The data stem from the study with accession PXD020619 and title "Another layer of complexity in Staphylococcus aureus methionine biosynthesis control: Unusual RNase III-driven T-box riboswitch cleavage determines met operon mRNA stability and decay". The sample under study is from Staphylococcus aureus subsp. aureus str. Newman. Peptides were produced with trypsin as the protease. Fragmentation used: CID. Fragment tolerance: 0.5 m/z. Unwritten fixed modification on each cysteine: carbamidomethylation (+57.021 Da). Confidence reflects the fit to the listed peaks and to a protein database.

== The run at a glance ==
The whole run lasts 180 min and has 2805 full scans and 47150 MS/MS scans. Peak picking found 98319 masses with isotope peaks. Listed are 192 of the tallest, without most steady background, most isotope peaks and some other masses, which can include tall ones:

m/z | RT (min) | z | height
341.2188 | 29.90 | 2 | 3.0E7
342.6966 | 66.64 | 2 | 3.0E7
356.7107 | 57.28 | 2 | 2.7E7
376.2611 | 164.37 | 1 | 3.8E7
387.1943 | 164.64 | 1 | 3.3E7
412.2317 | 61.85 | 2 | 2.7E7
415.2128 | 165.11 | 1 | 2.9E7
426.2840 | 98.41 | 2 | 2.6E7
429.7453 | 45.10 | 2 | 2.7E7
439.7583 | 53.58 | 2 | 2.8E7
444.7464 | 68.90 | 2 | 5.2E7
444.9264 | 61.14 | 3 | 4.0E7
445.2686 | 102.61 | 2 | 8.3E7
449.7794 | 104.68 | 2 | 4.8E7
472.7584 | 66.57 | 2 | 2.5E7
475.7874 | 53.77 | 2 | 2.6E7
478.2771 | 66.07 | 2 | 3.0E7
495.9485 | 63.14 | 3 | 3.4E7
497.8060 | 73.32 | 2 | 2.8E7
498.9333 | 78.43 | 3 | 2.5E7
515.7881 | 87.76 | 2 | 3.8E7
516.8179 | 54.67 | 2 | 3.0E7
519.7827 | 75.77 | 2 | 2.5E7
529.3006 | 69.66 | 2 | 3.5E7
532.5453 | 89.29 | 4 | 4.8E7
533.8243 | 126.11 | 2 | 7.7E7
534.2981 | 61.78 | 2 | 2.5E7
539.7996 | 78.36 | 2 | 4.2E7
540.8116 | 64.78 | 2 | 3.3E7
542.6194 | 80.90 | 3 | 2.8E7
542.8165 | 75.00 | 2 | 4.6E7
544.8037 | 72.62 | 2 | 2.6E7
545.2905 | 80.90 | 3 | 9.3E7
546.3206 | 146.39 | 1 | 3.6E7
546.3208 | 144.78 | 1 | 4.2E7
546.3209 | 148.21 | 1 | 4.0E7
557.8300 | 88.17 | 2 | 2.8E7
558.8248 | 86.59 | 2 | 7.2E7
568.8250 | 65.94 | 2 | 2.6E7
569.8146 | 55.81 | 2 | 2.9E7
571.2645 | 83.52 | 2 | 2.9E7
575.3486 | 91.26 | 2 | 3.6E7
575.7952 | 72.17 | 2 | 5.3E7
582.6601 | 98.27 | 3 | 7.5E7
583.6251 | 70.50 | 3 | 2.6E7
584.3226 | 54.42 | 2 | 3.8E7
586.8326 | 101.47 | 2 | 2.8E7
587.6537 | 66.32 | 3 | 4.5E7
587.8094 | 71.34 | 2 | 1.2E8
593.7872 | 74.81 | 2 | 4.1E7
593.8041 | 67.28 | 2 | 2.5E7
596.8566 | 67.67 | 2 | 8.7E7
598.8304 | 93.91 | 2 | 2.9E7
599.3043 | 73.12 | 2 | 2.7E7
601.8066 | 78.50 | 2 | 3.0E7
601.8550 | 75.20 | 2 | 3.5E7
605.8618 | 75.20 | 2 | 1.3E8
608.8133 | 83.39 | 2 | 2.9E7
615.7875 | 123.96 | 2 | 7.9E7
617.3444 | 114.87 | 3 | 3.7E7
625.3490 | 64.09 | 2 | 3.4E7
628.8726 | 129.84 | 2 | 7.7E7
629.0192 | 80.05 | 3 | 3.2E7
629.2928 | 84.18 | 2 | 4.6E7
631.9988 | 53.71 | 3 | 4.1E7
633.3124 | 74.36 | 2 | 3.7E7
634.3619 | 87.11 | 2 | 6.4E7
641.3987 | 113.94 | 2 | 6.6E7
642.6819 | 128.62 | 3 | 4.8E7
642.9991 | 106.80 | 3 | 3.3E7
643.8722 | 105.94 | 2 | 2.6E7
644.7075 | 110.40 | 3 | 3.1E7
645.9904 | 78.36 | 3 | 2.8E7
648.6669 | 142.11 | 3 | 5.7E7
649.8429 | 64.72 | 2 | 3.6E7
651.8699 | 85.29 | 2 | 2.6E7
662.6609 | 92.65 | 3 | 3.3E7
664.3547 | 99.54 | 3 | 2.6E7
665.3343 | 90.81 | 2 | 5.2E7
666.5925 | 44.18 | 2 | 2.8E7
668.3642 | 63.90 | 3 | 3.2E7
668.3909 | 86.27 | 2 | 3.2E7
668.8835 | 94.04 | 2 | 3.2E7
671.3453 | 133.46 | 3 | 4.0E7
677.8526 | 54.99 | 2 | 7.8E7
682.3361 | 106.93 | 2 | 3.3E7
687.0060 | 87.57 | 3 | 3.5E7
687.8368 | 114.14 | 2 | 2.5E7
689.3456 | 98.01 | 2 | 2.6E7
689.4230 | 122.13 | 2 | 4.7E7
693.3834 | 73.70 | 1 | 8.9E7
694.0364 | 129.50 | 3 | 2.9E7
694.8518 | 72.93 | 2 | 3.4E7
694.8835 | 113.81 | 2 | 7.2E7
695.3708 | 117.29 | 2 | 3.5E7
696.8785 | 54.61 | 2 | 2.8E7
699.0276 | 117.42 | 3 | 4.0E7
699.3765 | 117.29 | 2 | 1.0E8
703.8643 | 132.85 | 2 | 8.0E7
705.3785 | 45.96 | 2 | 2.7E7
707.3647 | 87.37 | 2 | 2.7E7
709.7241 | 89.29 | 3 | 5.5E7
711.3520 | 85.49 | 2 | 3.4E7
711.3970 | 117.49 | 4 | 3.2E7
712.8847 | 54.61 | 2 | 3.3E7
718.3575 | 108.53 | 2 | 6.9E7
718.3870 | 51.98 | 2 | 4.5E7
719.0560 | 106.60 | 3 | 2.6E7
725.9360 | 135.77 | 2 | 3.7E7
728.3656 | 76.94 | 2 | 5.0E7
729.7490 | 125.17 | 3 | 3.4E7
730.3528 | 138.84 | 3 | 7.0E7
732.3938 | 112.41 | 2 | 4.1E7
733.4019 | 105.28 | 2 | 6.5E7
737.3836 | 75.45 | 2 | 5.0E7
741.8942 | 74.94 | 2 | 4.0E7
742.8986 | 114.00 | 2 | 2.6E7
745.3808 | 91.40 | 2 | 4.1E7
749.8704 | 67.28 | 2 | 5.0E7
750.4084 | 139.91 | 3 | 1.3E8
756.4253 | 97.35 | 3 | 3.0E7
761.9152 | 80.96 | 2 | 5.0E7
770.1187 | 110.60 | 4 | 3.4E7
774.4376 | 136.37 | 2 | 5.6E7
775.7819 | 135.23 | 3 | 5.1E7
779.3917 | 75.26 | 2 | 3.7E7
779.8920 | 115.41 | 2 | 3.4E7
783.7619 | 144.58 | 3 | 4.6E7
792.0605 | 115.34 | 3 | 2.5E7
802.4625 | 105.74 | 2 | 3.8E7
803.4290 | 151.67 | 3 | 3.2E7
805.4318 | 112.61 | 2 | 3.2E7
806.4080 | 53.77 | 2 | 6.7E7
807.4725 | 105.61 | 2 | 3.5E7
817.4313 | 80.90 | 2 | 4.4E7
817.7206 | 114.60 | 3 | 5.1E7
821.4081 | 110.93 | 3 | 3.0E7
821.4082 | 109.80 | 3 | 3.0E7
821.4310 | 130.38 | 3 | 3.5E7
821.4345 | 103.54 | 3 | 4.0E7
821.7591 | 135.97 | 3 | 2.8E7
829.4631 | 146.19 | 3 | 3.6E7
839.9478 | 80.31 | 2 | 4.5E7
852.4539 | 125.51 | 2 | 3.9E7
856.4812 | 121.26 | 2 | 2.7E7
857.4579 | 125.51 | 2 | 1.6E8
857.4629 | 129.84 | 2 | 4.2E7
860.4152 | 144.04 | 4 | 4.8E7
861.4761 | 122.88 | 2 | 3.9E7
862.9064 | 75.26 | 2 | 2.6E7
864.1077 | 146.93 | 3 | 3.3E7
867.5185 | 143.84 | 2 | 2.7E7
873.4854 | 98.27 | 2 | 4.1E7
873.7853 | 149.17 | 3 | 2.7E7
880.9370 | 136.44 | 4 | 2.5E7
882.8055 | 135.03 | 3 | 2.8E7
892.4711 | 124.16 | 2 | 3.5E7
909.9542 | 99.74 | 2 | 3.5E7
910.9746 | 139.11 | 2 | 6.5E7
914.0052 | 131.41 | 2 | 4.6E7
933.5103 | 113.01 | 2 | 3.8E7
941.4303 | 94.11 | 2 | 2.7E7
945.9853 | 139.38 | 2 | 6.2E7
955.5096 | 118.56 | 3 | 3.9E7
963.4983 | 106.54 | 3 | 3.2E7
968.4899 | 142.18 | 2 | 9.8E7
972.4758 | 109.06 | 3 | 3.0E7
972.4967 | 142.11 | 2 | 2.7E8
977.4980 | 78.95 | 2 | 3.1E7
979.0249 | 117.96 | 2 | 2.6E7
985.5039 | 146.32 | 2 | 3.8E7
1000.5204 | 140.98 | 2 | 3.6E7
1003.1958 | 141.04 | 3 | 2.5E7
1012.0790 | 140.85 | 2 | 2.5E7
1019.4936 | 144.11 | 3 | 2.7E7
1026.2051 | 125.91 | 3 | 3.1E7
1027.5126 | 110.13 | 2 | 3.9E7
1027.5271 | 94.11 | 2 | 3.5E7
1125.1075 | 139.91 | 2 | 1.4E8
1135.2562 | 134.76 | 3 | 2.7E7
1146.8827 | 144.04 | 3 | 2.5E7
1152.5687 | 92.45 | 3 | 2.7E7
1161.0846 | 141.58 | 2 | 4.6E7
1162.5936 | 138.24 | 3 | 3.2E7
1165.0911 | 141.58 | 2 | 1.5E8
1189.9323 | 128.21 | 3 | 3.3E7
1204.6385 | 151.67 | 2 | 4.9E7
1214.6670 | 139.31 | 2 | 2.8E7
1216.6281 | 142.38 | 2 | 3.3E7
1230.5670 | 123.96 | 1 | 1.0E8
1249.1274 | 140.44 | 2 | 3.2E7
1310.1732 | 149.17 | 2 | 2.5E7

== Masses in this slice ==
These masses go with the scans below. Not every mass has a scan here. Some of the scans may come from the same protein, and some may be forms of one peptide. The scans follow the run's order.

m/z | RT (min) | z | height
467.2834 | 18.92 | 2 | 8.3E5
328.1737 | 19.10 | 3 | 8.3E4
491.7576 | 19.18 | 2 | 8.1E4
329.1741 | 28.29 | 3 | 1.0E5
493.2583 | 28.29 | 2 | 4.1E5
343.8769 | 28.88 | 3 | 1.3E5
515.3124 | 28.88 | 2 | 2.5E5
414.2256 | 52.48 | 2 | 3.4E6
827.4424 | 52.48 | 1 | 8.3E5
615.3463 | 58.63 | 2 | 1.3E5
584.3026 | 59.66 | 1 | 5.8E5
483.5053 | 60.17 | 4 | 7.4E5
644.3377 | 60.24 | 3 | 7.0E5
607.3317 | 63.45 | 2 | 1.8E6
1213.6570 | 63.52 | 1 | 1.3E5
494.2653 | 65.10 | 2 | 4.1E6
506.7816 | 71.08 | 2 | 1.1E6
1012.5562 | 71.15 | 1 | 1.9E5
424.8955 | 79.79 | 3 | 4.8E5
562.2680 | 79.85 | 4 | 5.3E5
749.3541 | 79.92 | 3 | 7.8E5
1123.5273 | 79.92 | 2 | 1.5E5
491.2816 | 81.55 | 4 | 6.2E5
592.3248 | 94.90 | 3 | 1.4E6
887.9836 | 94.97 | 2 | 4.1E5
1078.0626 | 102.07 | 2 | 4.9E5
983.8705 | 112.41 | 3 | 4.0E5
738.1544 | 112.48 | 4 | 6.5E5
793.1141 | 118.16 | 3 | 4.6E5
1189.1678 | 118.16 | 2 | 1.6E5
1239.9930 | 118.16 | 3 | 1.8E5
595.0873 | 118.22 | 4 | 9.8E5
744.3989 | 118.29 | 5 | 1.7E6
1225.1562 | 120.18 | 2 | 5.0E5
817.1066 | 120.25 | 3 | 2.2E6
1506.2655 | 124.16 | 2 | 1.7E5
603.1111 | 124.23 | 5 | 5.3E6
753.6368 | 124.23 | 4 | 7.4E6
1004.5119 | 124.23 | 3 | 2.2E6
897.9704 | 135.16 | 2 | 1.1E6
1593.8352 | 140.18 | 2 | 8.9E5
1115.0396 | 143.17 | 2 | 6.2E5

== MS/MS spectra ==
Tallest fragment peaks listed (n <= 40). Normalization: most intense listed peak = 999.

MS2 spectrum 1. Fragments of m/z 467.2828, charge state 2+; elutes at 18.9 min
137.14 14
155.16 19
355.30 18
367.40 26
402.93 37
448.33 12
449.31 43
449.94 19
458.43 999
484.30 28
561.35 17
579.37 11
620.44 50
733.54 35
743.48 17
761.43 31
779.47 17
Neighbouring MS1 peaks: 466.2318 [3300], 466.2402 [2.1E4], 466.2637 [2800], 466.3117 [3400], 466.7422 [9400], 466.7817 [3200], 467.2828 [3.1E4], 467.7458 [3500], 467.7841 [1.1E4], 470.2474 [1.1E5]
Matched peaks: 137.14 [y1-H2O+] | 155.16 [y1+] | 355.30 [y3+] | 367.40 [y6++] | 402.93 [y7++] | 458.43 [precursor-H2O++] | 484.30 [y4+] | 561.35 [b5-H2O+] | 579.37 [b5+] | 620.44 [y5+] | 733.54 [y6+] | 761.43 [b7-H2O+] | 779.47 [b7+]
Best candidate: EAIK[Label:13C(6)15N(2)]ETVK[Label:13C(6)15N(2)]
Chance of being right: 99%

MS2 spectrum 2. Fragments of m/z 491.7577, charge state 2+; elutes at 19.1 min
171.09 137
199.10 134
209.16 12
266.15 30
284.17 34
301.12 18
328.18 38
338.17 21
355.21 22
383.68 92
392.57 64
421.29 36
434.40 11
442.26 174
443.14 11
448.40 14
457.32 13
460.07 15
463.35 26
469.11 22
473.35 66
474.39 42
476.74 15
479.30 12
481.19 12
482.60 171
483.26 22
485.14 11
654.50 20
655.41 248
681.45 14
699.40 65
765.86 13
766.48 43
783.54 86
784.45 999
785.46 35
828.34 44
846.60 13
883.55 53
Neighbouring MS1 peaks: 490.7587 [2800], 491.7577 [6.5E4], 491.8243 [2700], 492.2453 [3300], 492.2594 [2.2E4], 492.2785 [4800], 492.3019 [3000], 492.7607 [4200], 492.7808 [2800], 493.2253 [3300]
Matched peaks: 171.09 [a2+] | 199.10 [b2+] | 266.15 [y2-H2O+] | 284.17 [y2+] | 383.68 [y6-H2O++] | 421.29 [y3+] | 442.26 [y7++] | 463.35 [a4+] | 473.35 [b4-H2O+] | 482.60 [precursor-H2O++] | 655.41 [y5+] | 699.40 [b6+] | 766.48 [y6-H2O+] | 784.45 [y6+] | 785.46 [y6+ M+1] | 828.34 [b7+] | 883.55 [y7+]
Best candidate: VVEYAHEK[Label:13C(6)15N(2)]
Chance of being right: 99%

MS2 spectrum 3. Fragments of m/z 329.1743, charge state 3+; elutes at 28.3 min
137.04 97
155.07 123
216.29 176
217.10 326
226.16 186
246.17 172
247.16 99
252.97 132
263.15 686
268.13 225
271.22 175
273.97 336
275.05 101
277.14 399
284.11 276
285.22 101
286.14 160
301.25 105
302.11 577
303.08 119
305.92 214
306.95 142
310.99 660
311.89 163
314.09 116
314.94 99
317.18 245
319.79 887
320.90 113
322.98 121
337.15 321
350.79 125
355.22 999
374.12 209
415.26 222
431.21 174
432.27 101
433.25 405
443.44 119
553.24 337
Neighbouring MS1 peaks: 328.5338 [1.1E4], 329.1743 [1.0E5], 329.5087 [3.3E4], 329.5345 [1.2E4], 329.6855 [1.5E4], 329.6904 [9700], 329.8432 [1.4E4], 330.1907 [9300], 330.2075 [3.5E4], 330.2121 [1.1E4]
Matched peaks: 217.10 [y3++] | 273.97 [y4++] | 277.14 [b6++] | 286.14 [y2+] | 302.11 [y5++] | 350.79 [b7++] | 374.12 [y7++] | 433.25 [y3+] | 553.24 [b6+]
Best candidate: THGSGLFTR[Label:13C(6)15N(4)]
Chance of being right: 95%

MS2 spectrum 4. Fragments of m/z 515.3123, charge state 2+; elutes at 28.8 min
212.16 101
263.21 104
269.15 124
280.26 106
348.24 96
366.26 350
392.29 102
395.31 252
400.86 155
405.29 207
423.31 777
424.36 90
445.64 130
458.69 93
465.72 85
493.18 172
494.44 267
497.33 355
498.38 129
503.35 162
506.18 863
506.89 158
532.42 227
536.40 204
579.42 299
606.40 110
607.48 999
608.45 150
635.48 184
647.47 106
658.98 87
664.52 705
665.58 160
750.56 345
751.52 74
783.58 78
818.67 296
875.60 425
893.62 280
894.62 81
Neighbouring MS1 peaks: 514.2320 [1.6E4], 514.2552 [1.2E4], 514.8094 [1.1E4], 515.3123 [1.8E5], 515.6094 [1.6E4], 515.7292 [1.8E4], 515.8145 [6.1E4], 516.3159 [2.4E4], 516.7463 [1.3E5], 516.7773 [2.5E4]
Matched peaks: 212.16 [y2+] | 263.21 [b2-NH3+] | 269.15 [y3+ or y6++] | 280.26 [b2+] | 348.24 [y4-H2O+] | 366.26 [y4+] | 395.31 [b3+] | 423.31 [y5+] | 424.36 [y5+ M+1] | 494.44 [b4+] | 506.18 [precursor-H2O++] | 536.40 [y6+] | 607.48 [b5+] | 608.45 [b5+ M+1] | 635.48 [y7+] | 647.47 [b6-NH3+] | 664.52 [b6+] | 665.58 [b6+ M+1] | 750.56 [y8+] | 751.52 [y8+ M+1] | 818.67 [b8+] | 875.60 [b9+]
Best candidate: IR[Label:13C(6)15N(4)]DVIGPGGK[Label:13C(6)15N(2)]
Chance of being right: 99%

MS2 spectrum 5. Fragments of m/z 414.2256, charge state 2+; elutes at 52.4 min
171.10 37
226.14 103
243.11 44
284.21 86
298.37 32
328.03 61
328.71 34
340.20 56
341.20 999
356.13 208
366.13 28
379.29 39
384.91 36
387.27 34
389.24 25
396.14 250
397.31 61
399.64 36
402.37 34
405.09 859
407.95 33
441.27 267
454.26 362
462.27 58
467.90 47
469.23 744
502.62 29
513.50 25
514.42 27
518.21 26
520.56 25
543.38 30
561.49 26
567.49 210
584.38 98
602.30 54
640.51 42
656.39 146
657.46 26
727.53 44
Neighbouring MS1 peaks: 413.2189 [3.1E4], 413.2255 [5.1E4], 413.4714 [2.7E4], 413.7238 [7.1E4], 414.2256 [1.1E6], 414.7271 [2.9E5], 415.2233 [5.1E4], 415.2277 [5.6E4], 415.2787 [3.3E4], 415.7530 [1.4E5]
Matched peaks: 226.14 [y2+] | 243.11 [b2-H2O+] | 284.21 [y5++] | 341.20 [y3+] | 356.13 [b3-H2O+] | 405.09 [precursor-H2O++] | 454.26 [y4+] | 469.23 [b4-H2O+] | 567.49 [y5+] | 584.38 [b5-H2O+] | 602.30 [b5+]
Best candidate: EMLIDAK[Label:13C(6)15N(2)]
Chance of being right: 99%

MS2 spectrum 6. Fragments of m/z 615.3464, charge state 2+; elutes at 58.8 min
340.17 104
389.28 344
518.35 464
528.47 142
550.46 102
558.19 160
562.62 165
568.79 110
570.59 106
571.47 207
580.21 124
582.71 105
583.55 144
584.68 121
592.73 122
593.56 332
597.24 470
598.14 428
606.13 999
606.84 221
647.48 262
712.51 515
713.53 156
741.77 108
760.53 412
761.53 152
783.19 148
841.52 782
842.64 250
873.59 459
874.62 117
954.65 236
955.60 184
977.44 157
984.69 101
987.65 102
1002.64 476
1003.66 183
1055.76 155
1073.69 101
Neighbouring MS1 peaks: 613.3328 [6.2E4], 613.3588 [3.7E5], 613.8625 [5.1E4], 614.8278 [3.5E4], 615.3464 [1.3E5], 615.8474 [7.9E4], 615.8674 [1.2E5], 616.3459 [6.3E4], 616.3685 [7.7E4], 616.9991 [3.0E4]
Matched peaks: 340.17 [b3-NH3+] | 389.28 [y3+] | 518.35 [y4+] | 528.47 [b9++] | 580.21 [y9++] | 583.55 [b5+] | 606.13 [precursor-H2O++] | 647.48 [y5+] | 712.51 [b6+] | 713.53 [b6+ M+1] | 760.53 [y6+] | 761.53 [y6+ M+1] | 841.52 [b7+] | 842.64 [b7+ M+1] | 873.59 [y7+] | 874.62 [y7+ M+1] | 954.65 [b8+] | 955.60 [b8+ M+1] | 1002.64 [y8+] | 1003.66 [y8+ M+1] | 1055.76 [b9+]
Best candidate: AREIIEEITR
Chance of being right: 99%

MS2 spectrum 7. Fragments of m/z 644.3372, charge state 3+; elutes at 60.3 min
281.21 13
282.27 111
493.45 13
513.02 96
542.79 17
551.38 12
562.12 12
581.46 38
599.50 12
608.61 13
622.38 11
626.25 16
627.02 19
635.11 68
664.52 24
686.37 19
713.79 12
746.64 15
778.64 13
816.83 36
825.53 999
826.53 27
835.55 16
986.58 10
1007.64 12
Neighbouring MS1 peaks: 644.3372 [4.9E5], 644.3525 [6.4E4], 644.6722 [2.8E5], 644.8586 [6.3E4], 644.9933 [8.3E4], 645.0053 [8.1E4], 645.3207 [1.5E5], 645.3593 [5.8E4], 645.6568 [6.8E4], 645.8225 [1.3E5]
Matched peaks: 282.27 [y2+] | 664.52 [b6+] | 825.53 [b14++] | 1007.64 [b9+]
Best candidate: AVR[Label:13C(6)15N(4)]DVLNNDK[Label:13C(6)15N(2)]EVYDPR[Label:13C(6)15N(4)]
Chance of being right: 85%

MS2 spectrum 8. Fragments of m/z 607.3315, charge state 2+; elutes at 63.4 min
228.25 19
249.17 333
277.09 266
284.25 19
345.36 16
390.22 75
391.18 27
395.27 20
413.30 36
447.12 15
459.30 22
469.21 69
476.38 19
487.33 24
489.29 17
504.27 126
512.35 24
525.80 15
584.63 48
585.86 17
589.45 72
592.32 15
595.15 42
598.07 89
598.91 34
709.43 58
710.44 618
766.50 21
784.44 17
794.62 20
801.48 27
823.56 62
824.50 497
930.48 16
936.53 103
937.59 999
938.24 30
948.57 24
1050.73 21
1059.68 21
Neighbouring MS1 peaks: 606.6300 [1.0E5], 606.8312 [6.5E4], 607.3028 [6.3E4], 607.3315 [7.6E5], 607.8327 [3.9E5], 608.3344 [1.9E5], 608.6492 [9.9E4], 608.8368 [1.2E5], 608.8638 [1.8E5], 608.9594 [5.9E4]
Matched peaks: 249.17 [a2+] | 277.09 [b2+] | 284.25 [y2+] | 390.22 [b3+] | 391.18 [b3+ M+1] | 395.27 [y3-H2O+] | 413.30 [y3+] | 487.33 [b4-NH3+] | 504.27 [b4+] | 512.35 [y4+] | 598.07 [precursor-H2O++] | 710.44 [y6+] | 784.44 [b7-NH3+] | 801.48 [b7+] | 824.50 [y7+] | 937.59 [y8+] | 1050.73 [y9+] | 1059.68 [b9+]
Best candidate: YIINPTVEEK[Label:13C(6)15N(2)]
Chance of being right: 99%

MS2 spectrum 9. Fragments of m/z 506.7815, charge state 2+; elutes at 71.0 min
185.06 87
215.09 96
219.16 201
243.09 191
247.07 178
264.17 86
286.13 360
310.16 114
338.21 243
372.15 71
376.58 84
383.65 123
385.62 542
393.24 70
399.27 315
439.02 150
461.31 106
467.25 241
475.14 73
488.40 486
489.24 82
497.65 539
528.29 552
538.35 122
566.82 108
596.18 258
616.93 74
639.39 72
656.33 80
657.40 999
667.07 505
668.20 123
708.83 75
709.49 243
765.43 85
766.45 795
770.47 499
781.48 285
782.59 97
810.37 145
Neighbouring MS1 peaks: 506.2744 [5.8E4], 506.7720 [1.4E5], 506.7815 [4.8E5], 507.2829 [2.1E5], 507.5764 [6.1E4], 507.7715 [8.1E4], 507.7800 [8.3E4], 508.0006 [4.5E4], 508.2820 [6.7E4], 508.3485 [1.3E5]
Matched peaks: 185.06 [y1+] | 215.09 [a2+] | 243.09 [b2+] | 286.13 [y2+] | 338.21 [b3-H2O+] | 385.62 [y6++] | 399.27 [y3+] | 467.25 [b4-H2O+] | 497.65 [precursor-H2O++] | 528.29 [y4+] | 639.39 [y5-H2O+] | 657.40 [y5+] | 770.47 [y6+] | 810.37 [b7-H2O+]
Best candidate: EIIEEITR[Label:13C(6)15N(4)]
Chance of being right: 99%

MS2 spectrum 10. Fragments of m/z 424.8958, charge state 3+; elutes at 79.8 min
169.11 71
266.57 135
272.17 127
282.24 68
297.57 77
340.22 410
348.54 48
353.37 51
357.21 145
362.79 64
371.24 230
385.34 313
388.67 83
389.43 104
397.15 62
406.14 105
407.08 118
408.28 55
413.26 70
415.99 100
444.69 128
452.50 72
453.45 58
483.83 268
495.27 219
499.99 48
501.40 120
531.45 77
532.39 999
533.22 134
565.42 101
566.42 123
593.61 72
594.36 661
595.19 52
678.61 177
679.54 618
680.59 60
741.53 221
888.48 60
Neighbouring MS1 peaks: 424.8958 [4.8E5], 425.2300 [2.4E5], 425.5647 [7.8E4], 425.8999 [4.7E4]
Matched peaks: 272.17 [y2+] | 340.22 [y5++] | 371.24 [b6++] | 385.34 [y3+] | 444.69 [b7++ or y7-H2O++] | 495.27 [b4+] | 501.40 [b8++] | 532.39 [y4+] | 533.22 [y4+ M+1] | 594.36 [b5+] | 595.19 [b5+ M+1] | 679.54 [y5+] | 680.59 [y5+ M+1] | 741.53 [b6+] | 888.48 [b7+]
Best candidate: K[Label:13C(6)15N(2)]DDQVFFLSR[Label:13C(6)15N(4)]
Chance of being right: 99%

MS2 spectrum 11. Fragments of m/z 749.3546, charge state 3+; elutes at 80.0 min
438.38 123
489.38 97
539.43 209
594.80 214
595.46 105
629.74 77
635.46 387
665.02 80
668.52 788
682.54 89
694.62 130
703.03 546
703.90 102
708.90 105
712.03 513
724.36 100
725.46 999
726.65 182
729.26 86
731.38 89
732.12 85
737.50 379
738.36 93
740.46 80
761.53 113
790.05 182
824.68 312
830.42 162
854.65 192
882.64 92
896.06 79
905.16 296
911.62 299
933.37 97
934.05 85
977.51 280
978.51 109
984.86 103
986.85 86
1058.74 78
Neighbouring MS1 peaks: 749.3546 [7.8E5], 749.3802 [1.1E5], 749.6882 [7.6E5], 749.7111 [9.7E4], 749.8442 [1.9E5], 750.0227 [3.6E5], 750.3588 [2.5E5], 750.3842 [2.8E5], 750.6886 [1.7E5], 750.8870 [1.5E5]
Matched peaks: 438.38 [y4+] | 489.38 [b7++] | 539.43 [y5+] | 594.80 [b9++] | 635.46 [y12++] | 668.52 [y6+ or b10++] | 703.03 [b11-H2O++] | 708.90 [y13++] | 712.03 [b11++] | 725.46 [y7+] | 726.65 [y7+ M+1] | 761.53 [b12++] | 790.05 [b13++] | 824.68 [y8+] | 830.42 [b6+] | 854.65 [b14++] | 896.06 [b15-H2O++] | 905.16 [b15++] | 911.62 [y9+] | 933.37 [b16++] | 977.51 [b7+] | 978.51 [b7+ M+1] | 984.86 [y17++] | 1058.74 [y10+]
Best candidate: FMHHYNFPNFSVGETGPVR[Label:13C(6)15N(4)]
Chance of being right: 99%

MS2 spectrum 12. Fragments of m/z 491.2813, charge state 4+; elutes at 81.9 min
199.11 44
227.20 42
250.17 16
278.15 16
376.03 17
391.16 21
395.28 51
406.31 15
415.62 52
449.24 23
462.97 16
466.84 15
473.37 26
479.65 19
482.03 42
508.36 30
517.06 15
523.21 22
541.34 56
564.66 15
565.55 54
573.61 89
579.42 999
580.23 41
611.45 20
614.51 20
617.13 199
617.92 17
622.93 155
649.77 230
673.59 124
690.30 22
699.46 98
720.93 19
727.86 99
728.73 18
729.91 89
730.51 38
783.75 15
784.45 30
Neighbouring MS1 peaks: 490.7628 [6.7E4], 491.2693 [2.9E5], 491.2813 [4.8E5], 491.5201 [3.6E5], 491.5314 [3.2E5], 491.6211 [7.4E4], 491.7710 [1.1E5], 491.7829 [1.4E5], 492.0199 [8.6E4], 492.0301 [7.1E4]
Matched peaks: 395.28 [y3+] | 508.36 [y4+] | 565.55 [y5+] | 649.77 [b11++] | 699.46 [b12++] | 727.86 [b13++] | 784.45 [b14++]
Best candidate: K[Label:13C(6)15N(2)]PDEIR[Label:13C(6)15N(4)]PLDSEVGILPR[Label:13C(6)15N(4)]
Chance of being right: 60%

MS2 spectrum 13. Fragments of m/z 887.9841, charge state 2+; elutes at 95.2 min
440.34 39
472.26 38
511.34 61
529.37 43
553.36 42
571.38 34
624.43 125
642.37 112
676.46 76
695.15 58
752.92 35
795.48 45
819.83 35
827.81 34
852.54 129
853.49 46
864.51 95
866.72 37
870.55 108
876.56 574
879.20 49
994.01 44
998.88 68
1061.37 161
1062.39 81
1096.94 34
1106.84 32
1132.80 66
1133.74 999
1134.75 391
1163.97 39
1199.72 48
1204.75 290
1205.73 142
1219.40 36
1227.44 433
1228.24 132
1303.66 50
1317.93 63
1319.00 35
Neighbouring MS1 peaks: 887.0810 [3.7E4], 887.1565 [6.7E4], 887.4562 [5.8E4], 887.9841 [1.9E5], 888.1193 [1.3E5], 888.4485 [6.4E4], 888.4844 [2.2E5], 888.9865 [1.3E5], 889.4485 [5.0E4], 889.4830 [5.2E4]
Matched peaks: 440.34 [b5-H2O+] | 472.26 [y4+] | 553.36 [b6-H2O+] | 571.38 [b6+] | 624.43 [b7-H2O+] | 642.37 [b7+] | 695.15 [y14++] | 795.48 [y7+] | 852.54 [y8+] | 853.49 [y8+ M+1] | 879.20 [precursor-H2O++] | 1133.74 [y11+] | 1134.75 [y11+ M+1] | 1204.75 [y12+] | 1205.73 [y12+ M+1] | 1303.66 [b14+] | 1317.93 [y13+] | 1319.00 [y13+ M+1]
Best candidate: TGIDALAPALGSVHGPYK[Label:13C(6)15N(2)]
Chance of being right: 90%

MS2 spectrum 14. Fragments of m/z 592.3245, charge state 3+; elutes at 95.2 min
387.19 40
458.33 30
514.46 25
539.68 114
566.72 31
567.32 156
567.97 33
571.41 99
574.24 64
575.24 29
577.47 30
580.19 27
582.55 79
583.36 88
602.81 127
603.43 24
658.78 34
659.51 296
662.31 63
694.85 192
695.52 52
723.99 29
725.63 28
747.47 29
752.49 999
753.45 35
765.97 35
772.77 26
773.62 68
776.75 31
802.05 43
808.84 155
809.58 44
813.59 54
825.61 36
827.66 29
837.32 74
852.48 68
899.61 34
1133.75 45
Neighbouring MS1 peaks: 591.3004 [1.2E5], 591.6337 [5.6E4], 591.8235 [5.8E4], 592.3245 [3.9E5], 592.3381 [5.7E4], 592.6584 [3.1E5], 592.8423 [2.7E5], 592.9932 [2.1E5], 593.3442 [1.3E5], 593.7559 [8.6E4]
The same neutral mass as scan 13, at another charge and at about the same time. The peaks in common include that scan's b6+, y8+, y11+ and y14++.
Matched peaks: 387.19 [b4+] | 458.33 [b5+] | 539.68 [y16+++] | 567.32 [y11++] | 571.41 [b6+] | 602.81 [y12++] | 659.51 [y13++] | 694.85 [y14++] | 752.49 [y15++] | 808.84 [y16++] | 852.48 [y8+] | 1133.75 [y11+]
Best candidate: TGIDALAPALGSVHGPYK[Label:13C(6)15N(2)]
Chance of being right: 90%

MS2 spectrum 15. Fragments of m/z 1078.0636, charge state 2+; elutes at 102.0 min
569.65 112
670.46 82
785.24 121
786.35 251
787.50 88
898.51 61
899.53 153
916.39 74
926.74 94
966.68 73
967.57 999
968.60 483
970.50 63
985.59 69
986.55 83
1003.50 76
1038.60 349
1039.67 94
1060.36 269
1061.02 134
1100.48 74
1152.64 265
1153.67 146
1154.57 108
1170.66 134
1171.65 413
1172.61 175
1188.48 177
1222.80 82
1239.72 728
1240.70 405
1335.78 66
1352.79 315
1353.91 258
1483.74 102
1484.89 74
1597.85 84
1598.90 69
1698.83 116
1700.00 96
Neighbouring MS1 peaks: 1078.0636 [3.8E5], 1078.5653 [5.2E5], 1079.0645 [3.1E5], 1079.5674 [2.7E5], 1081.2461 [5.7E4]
Matched peaks: 670.46 [y6+] | 785.24 [b7-H2O+] | 786.35 [b7-NH3+] | 787.50 [b7-NH3+ M+1] | 898.51 [b8-H2O+] | 899.53 [b8-NH3+] | 916.39 [b8+] | 967.57 [y9+] | 968.60 [y9+ M+1] | 970.50 [y18++] | 985.59 [b9-H2O+] | 986.55 [b9-NH3+] | 1003.50 [b9+] | 1038.60 [y10+] | 1039.67 [y10+ M+1] | 1100.48 [b10-NH3+] | 1152.64 [y11+] | 1153.67 [y11+ M+1] | 1170.66 [b11-H2O+] | 1188.48 [b11+] | 1239.72 [y12+] | 1240.70 [y12+ M+1] | 1335.78 [y13-NH3+] | 1352.79 [y13+] | 1353.91 [y13+ M+1] | 1483.74 [y14+] | 1484.89 [y14+ M+1] | 1597.85 [y15+] | 1598.90 [y15+ M+1] | 1698.83 [y16+] | 1700.00 [y16+ M+1]
Best candidate: QSQITNMLSNAPAETSTLIK[Label:13C(6)15N(2)]
Chance of being right: 99%

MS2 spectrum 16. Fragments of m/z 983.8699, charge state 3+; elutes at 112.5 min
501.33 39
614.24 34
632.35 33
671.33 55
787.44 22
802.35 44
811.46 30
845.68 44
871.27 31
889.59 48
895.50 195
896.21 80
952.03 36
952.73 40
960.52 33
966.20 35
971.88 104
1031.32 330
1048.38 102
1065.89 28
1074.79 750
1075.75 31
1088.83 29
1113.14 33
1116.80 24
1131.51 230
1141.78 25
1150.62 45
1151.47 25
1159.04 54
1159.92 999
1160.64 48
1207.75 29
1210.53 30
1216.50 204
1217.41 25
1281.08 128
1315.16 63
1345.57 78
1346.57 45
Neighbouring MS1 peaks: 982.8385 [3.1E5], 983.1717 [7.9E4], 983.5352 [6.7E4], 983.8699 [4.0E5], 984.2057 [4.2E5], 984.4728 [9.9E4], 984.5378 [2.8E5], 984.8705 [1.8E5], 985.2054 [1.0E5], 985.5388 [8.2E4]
Matched peaks: 501.33 [b4-H2O+] | 632.35 [b5+] | 671.33 [b6-H2O+] | 802.35 [b7+] | 845.68 [y7+] | 889.59 [b8+] | 895.50 [y17++] | 971.88 [y19-H2O++] | 1031.32 [y20++] | 1074.79 [y21++] | 1116.80 [y10+] | 1131.51 [y22++] | 1159.92 [y23++] | 1160.64 [b11+] | 1216.50 [y24++] | 1281.08 [y25++] | 1345.57 [y26++]
Best candidate: EMEEIGLSTGLPLVLHGGTGIPTK[Label:13C(6)15N(2)]DIQK[Label:13C(6)15N(2)]
Chance of being right: 90%

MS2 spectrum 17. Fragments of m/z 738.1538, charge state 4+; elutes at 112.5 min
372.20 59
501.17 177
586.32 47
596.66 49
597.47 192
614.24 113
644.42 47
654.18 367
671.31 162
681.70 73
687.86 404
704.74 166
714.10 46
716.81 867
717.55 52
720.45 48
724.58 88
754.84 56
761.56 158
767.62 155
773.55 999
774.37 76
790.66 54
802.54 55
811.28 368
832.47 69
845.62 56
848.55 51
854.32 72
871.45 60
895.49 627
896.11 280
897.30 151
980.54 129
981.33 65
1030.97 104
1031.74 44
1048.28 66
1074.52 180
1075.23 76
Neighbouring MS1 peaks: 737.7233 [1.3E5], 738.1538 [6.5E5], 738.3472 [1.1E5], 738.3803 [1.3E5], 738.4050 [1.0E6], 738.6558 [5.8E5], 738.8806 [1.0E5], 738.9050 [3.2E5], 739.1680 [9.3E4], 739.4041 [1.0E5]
The same neutral mass as scan 16, at another charge and at about the same time. Shared peaks include scan 16's b7+, y7+, y17++, y20++ and y21++.
Matched peaks: 372.20 [b3-H2O+] | 501.17 [b4-H2O+] | 597.47 [y17+++] | 614.24 [b5-H2O+] | 654.18 [y19+++] | 671.31 [b6-H2O+] | 687.86 [y20+++] | 716.81 [y21+++] | 767.62 [y23-H2O+++] | 773.55 [y23+++] | 790.66 [y15++] | 802.54 [b7+] | 811.28 [y24+++] | 845.62 [y7+] | 854.32 [y25+++] | 871.45 [b8-H2O+] | 895.49 [y17++] | 980.54 [y19++] | 1030.97 [y20++] | 1074.52 [y21++]
Best candidate: EMEEIGLSTGLPLVLHGGTGIPTK[Label:13C(6)15N(2)]DIQK[Label:13C(6)15N(2)]
Chance of being right: 90%

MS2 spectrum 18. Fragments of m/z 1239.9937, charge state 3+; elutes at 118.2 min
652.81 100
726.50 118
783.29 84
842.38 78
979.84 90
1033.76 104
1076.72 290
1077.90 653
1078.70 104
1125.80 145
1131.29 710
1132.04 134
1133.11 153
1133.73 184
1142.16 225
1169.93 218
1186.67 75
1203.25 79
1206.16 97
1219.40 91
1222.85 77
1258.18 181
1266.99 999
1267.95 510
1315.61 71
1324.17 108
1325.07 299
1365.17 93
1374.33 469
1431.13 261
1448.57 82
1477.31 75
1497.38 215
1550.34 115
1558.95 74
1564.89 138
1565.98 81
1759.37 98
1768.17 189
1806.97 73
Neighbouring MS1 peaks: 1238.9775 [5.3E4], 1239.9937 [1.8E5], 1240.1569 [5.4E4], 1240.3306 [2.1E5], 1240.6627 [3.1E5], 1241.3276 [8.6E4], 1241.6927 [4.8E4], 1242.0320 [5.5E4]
Matched peaks: 783.29 [b13++] | 842.38 [b7-NH3+] | 979.84 [y16++] | 1077.90 [y18++] | 1131.29 [y28+++] | 1186.67 [b10+] | 1266.99 [y21++] | 1324.17 [y22++] | 1365.17 [y23-NH3++ or y23-H2O++] | 1564.89 [b13+] | 1565.98 [b13+ M+1]
Best candidate: LVDFQQQIVDHIQPVKQEFIPVERDEALVER
Chance of being right: 60%

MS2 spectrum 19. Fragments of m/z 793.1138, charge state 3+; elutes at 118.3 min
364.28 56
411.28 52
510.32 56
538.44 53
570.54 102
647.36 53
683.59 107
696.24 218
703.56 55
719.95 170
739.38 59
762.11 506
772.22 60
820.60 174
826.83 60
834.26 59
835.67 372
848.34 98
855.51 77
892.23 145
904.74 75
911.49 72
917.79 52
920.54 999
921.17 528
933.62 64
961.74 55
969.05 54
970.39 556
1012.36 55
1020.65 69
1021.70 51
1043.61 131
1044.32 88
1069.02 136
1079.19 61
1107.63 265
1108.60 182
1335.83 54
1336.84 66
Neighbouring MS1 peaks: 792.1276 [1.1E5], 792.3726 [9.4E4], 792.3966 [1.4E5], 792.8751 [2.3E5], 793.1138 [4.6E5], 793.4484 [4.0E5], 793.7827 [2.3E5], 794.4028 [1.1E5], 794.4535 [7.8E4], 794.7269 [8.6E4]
Matched peaks: 538.44 [b5+] | 570.54 [y5+] | 683.59 [y6+] | 696.24 [y19+++] | 719.95 [y20+++] | 762.11 [y14++] | 820.60 [y7+] | 835.67 [y15++] | 848.34 [b16++] | 855.51 [b8+] | 892.23 [y16++] | 904.74 [b17++] | 920.54 [y17++] | 933.62 [y8+] | 970.39 [y18++] | 1012.36 [b19++] | 1043.61 [y19++] | 1069.02 [b20++] | 1079.19 [y20++] | 1107.63 [y21++]
Best candidate: YGAFVGLFPGK[Label:13C(6)15N(2)]DALLHISQISK[Label:13C(6)15N(2)]
Chance of being right: 99%

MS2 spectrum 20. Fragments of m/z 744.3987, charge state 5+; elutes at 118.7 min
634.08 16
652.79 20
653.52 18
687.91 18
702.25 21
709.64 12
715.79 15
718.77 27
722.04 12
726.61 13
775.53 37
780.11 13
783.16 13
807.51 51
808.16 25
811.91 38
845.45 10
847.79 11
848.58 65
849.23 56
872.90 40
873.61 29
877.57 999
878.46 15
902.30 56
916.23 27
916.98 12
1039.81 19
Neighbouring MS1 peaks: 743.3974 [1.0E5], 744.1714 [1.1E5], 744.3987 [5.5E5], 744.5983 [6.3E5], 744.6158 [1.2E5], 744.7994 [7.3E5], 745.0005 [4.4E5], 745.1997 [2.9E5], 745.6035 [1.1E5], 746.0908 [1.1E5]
Matched peaks: 652.79 [y11++] | 877.57 [y22-H2O+++ or y22-NH3+++]
Best candidate: LVDFQQQIVDHIQPVK[Label:13C(6)15N(2)]QEFIPAER[Label:13C(6)15N(4)]DEALVER[Label:13C(6)15N(4)]
Chance of being right: 35%

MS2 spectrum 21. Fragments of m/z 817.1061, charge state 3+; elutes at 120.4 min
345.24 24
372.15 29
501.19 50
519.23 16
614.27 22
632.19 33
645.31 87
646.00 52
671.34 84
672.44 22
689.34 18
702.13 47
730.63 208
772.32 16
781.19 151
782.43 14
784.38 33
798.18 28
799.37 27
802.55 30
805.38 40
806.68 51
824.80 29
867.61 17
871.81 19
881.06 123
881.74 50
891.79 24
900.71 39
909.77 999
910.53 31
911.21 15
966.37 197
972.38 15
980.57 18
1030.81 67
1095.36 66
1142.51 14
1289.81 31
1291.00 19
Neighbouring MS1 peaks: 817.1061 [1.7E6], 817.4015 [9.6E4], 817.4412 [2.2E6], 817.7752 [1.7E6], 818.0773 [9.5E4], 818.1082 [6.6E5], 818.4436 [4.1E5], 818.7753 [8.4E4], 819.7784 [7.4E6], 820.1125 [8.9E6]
Against scan 17, this peptide measures about 500.29 Da lighter. Shared peaks include scan 17's b7+. Shifted by that mass, divided by the ion's charge: scan 17's y7+ to 345.24 (y3+ here), y17++ to 645.31 (y13++ here), y20++ to 781.19 (y16++ here), y21++ to 824.80 (y17++ here).
Matched peaks: 345.24 [y3+] | 372.15 [b3-H2O+] | 501.19 [b4-H2O+] | 519.23 [b4+] | 614.27 [b5-H2O+] | 632.19 [b5+] | 645.31 [y13++] | 671.34 [b6-H2O+] | 672.44 [b6-H2O+ M+1] | 689.34 [b6+] | 702.13 [y14++] | 730.63 [y8+ or y15++] | 781.19 [y16++] | 784.38 [b7-H2O+] | 802.55 [b7+] | 824.80 [y17++] | 867.61 [y9+] | 881.06 [y18++] | 900.71 [y19-H2O++] | 909.77 [y19++] | 966.37 [y20++] | 1030.81 [y21++] | 1095.36 [y22++] | 1289.81 [y13+] | 1291.00 [y13+ M+1]
Best candidate: EMEEIGLSTGLPLVLHGGTGIPTK
Chance of being right: 99%

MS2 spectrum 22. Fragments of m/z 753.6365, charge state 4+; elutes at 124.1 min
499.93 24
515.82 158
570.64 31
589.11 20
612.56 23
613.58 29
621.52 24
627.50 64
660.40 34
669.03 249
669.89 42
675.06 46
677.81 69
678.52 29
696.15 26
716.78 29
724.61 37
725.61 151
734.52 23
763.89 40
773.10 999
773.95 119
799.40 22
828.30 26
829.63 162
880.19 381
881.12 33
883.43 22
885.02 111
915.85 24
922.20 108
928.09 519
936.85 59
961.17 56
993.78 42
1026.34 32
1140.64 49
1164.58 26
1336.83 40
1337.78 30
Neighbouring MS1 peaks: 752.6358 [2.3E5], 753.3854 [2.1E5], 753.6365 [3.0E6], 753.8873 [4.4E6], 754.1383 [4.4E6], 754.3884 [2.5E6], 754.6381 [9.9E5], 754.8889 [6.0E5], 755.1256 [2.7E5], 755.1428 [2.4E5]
Matched peaks: 515.82 [y14+++] | 627.50 [b11++] | 669.03 [b12-H2O++] | 675.06 [y12++] | 677.81 [b12++] | 724.61 [y13++] | 725.61 [b13-H2O++] | 734.52 [b13++] | 773.10 [y14++] | 799.40 [y7+] | 829.63 [y15++] | 880.19 [y16++] | 885.02 [y24+++] | 922.20 [y25-H2O+++ or y25-NH3+++] | 928.09 [y25+++] | 936.85 [y17++] | 1026.34 [b9+] | 1140.64 [b10+] | 1164.58 [y10+]
Best candidate: MVEGLMHDLNITIPVAIHLDHGSSFEK[Label:13C(6)15N(2)]
Chance of being right: 99%

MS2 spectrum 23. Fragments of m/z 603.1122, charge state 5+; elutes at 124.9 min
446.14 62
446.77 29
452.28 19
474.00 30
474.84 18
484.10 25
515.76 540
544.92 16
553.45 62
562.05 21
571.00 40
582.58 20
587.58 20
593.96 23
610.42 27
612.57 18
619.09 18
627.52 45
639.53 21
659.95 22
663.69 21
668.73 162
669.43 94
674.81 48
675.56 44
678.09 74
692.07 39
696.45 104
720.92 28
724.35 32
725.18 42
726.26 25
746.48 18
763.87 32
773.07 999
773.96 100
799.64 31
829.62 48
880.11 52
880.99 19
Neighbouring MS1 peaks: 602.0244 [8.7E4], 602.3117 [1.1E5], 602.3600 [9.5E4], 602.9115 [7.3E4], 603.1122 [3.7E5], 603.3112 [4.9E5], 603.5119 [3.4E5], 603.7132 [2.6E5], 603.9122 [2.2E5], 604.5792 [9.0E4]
The same neutral mass as scan 22, at another charge. Shared peaks include that scan's y13++, y14++, y14+++, y15++ and y16++.
Matched peaks: 515.76 [y14+++] | 668.73 [b12-H2O++] | 724.35 [y13++] | 773.07 [y14++] | 829.62 [y15++] | 880.11 [y16++]
Best candidate: MVEGLMHDLNITIPVAIHLDHGSSFEK[Label:13C(6)15N(2)]
Chance of being right: 90%

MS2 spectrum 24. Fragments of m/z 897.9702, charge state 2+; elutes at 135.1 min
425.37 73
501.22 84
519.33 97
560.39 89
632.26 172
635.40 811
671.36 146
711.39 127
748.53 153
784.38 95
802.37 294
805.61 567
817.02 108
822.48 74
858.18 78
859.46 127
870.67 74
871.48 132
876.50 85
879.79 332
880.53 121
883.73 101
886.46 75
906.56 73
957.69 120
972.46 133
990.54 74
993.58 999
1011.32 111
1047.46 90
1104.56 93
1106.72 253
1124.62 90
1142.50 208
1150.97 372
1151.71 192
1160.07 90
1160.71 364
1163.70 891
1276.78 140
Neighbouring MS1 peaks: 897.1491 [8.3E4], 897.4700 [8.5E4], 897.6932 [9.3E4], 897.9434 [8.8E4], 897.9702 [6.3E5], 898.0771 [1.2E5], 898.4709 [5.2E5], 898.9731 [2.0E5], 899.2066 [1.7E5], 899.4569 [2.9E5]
Against scan 21, this peptide measures about 654.37 Da lighter. Shared peaks include scan 21's b4+, b5+ and b7+. Shifted by that mass: scan 21's y13+ to 635.40 (y6+ here).
Matched peaks: 425.37 [y4+] | 501.22 [b4-H2O+] | 519.33 [b4+] | 632.26 [b5+] | 635.40 [y6+] | 671.36 [b6-H2O+] | 748.53 [y7+] | 784.38 [b7-H2O+] | 802.37 [b7+] | 805.61 [y8+] | 871.48 [b8-H2O+] | 906.56 [y9+] | 972.46 [b9-H2O+] | 990.54 [b9+] | 993.58 [y10+] | 1047.46 [b10+] | 1106.72 [y11+] | 1142.50 [b11-H2O+] | 1160.71 [b11+] | 1163.70 [y12+] | 1276.78 [y13+]
Best candidate: EMEEIGLSTGLPLVLHG
Chance of being right: 99%

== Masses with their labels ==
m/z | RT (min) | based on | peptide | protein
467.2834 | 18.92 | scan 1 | EAIK[Label:13C(6)15N(2)]ETVK[Label:13C(6)15N(2)] | fba
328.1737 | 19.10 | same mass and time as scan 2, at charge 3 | VVEYAHEK[Label:13C(6)15N(2)] | fba
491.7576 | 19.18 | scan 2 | VVEYAHEK[Label:13C(6)15N(2)] | fba
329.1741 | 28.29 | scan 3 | THGSGLFTR[Label:13C(6)15N(4)] | pnp
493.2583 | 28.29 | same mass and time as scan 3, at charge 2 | THGSGLFTR[Label:13C(6)15N(4)] | pnp
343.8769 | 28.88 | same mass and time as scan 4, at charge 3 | IR[Label:13C(6)15N(4)]DVIGPGGK[Label:13C(6)15N(2)] | pnp
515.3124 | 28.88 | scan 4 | IR[Label:13C(6)15N(4)]DVIGPGGK[Label:13C(6)15N(2)] | pnp
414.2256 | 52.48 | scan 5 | EMLIDAK[Label:13C(6)15N(2)] | fba
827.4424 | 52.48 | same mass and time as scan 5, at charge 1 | EMLIDAK[Label:13C(6)15N(2)] | fba
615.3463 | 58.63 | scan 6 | AREIIEEITR | pnp
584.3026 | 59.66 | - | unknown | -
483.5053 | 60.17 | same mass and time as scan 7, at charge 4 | AVR[Label:13C(6)15N(4)]DVLNNDK[Label:13C(6)15N(2)]EVYDPR[Label:13C(6)15N(4)] | fba
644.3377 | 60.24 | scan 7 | AVR[Label:13C(6)15N(4)]DVLNNDK[Label:13C(6)15N(2)]EVYDPR[Label:13C(6)15N(4)] | fba
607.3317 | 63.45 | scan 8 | YIINPTVEEK[Label:13C(6)15N(2)] | pnp
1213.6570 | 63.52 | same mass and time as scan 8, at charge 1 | YIINPTVEEK[Label:13C(6)15N(2)] | pnp
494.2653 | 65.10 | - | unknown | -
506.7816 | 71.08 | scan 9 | EIIEEITR[Label:13C(6)15N(4)] | pnp
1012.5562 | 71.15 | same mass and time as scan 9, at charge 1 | EIIEEITR[Label:13C(6)15N(4)] | pnp
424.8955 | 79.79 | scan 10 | K[Label:13C(6)15N(2)]DDQVFFLSR[Label:13C(6)15N(4)] | Ribonuclease BN (A0A0H3K978)
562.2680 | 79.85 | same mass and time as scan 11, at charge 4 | FMHHYNFPNFSVGETGPVR[Label:13C(6)15N(4)] | pnp
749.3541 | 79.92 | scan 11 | FMHHYNFPNFSVGETGPVR[Label:13C(6)15N(4)] | pnp
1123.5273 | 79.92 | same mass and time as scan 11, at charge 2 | FMHHYNFPNFSVGETGPVR[Label:13C(6)15N(4)] | pnp
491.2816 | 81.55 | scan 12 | K[Label:13C(6)15N(2)]PDEIR[Label:13C(6)15N(4)]PLDSEVGILPR[Label:13C(6)15N(4)] (uncertain) | pnp, if the peptide is right
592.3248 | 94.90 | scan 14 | TGIDALAPALGSVHGPYK[Label:13C(6)15N(2)] | fba
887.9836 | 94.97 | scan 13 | TGIDALAPALGSVHGPYK[Label:13C(6)15N(2)] | fba
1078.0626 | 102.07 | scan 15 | QSQITNMLSNAPAETSTLIK[Label:13C(6)15N(2)] | Ribonuclease BN (A0A0H3K978)
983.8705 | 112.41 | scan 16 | EMEEIGLSTGLPLVLHGGTGIPTK[Label:13C(6)15N(2)]DIQK[Label:13C(6)15N(2)] | fba
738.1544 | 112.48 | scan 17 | EMEEIGLSTGLPLVLHGGTGIPTK[Label:13C(6)15N(2)]DIQK[Label:13C(6)15N(2)] | fba
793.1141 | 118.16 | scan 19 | YGAFVGLFPGK[Label:13C(6)15N(2)]DALLHISQISK[Label:13C(6)15N(2)] | pnp
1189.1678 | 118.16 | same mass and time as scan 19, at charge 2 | YGAFVGLFPGK[Label:13C(6)15N(2)]DALLHISQISK[Label:13C(6)15N(2)] | pnp
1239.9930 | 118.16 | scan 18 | LVDFQQQIVDHIQPVKQEFIPVERDEALVER (uncertain) | a variant or close relative of pnp, if the peptide is right
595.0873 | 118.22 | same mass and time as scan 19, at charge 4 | YGAFVGLFPGK[Label:13C(6)15N(2)]DALLHISQISK[Label:13C(6)15N(2)] | pnp
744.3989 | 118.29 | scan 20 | LVDFQQQIVDHIQPVK[Label:13C(6)15N(2)]QEFIPAER[Label:13C(6)15N(4)]DEALVER[Label:13C(6)15N(4)] (only a guess) | pnp, if the peptide is right
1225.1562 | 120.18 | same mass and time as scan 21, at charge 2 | EMEEIGLSTGLPLVLHGGTGIPTK | fba
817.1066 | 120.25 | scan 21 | EMEEIGLSTGLPLVLHGGTGIPTK | fba
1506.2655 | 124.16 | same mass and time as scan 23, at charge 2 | MVEGLMHDLNITIPVAIHLDHGSSFEK[Label:13C(6)15N(2)] | fba
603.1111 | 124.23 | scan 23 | MVEGLMHDLNITIPVAIHLDHGSSFEK[Label:13C(6)15N(2)] | fba
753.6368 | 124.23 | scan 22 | MVEGLMHDLNITIPVAIHLDHGSSFEK[Label:13C(6)15N(2)] | fba
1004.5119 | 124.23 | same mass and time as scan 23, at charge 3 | MVEGLMHDLNITIPVAIHLDHGSSFEK[Label:13C(6)15N(2)] | fba
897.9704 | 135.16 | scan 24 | EMEEIGLSTGLPLVLHG | fba
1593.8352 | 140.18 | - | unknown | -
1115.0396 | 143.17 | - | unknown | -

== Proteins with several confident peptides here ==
- Scans 1, 2, 5, 7, 13, 14, 16, 17, 21, 22, 23 and 24: 9 peptides of Fructose-bisphosphate aldolase (fba, P67477). These scans cover residues 8-14, 66-92, 123-130, 168-185, 194-221, 243-258 and 266-273 of its 286 residues.
- Scans 3, 4, 6, 8, 9, 11 and 19: 7 peptides of Polyribonucleotide nucleotidyltransferase (pnp, A6QGH3). These scans cover residues 161-170, 341-349, 380-398, 569-578, 612-621 and 639-660 of its 698 residues. Scans 12, 18 and 20 may belong here too.
- Scans 10 and 15: 2 peptides of Ribonuclease BN (NWMN_1821, A0A0H3K978). These scans cover residues 51-60 and 119-138 of its 405 residues.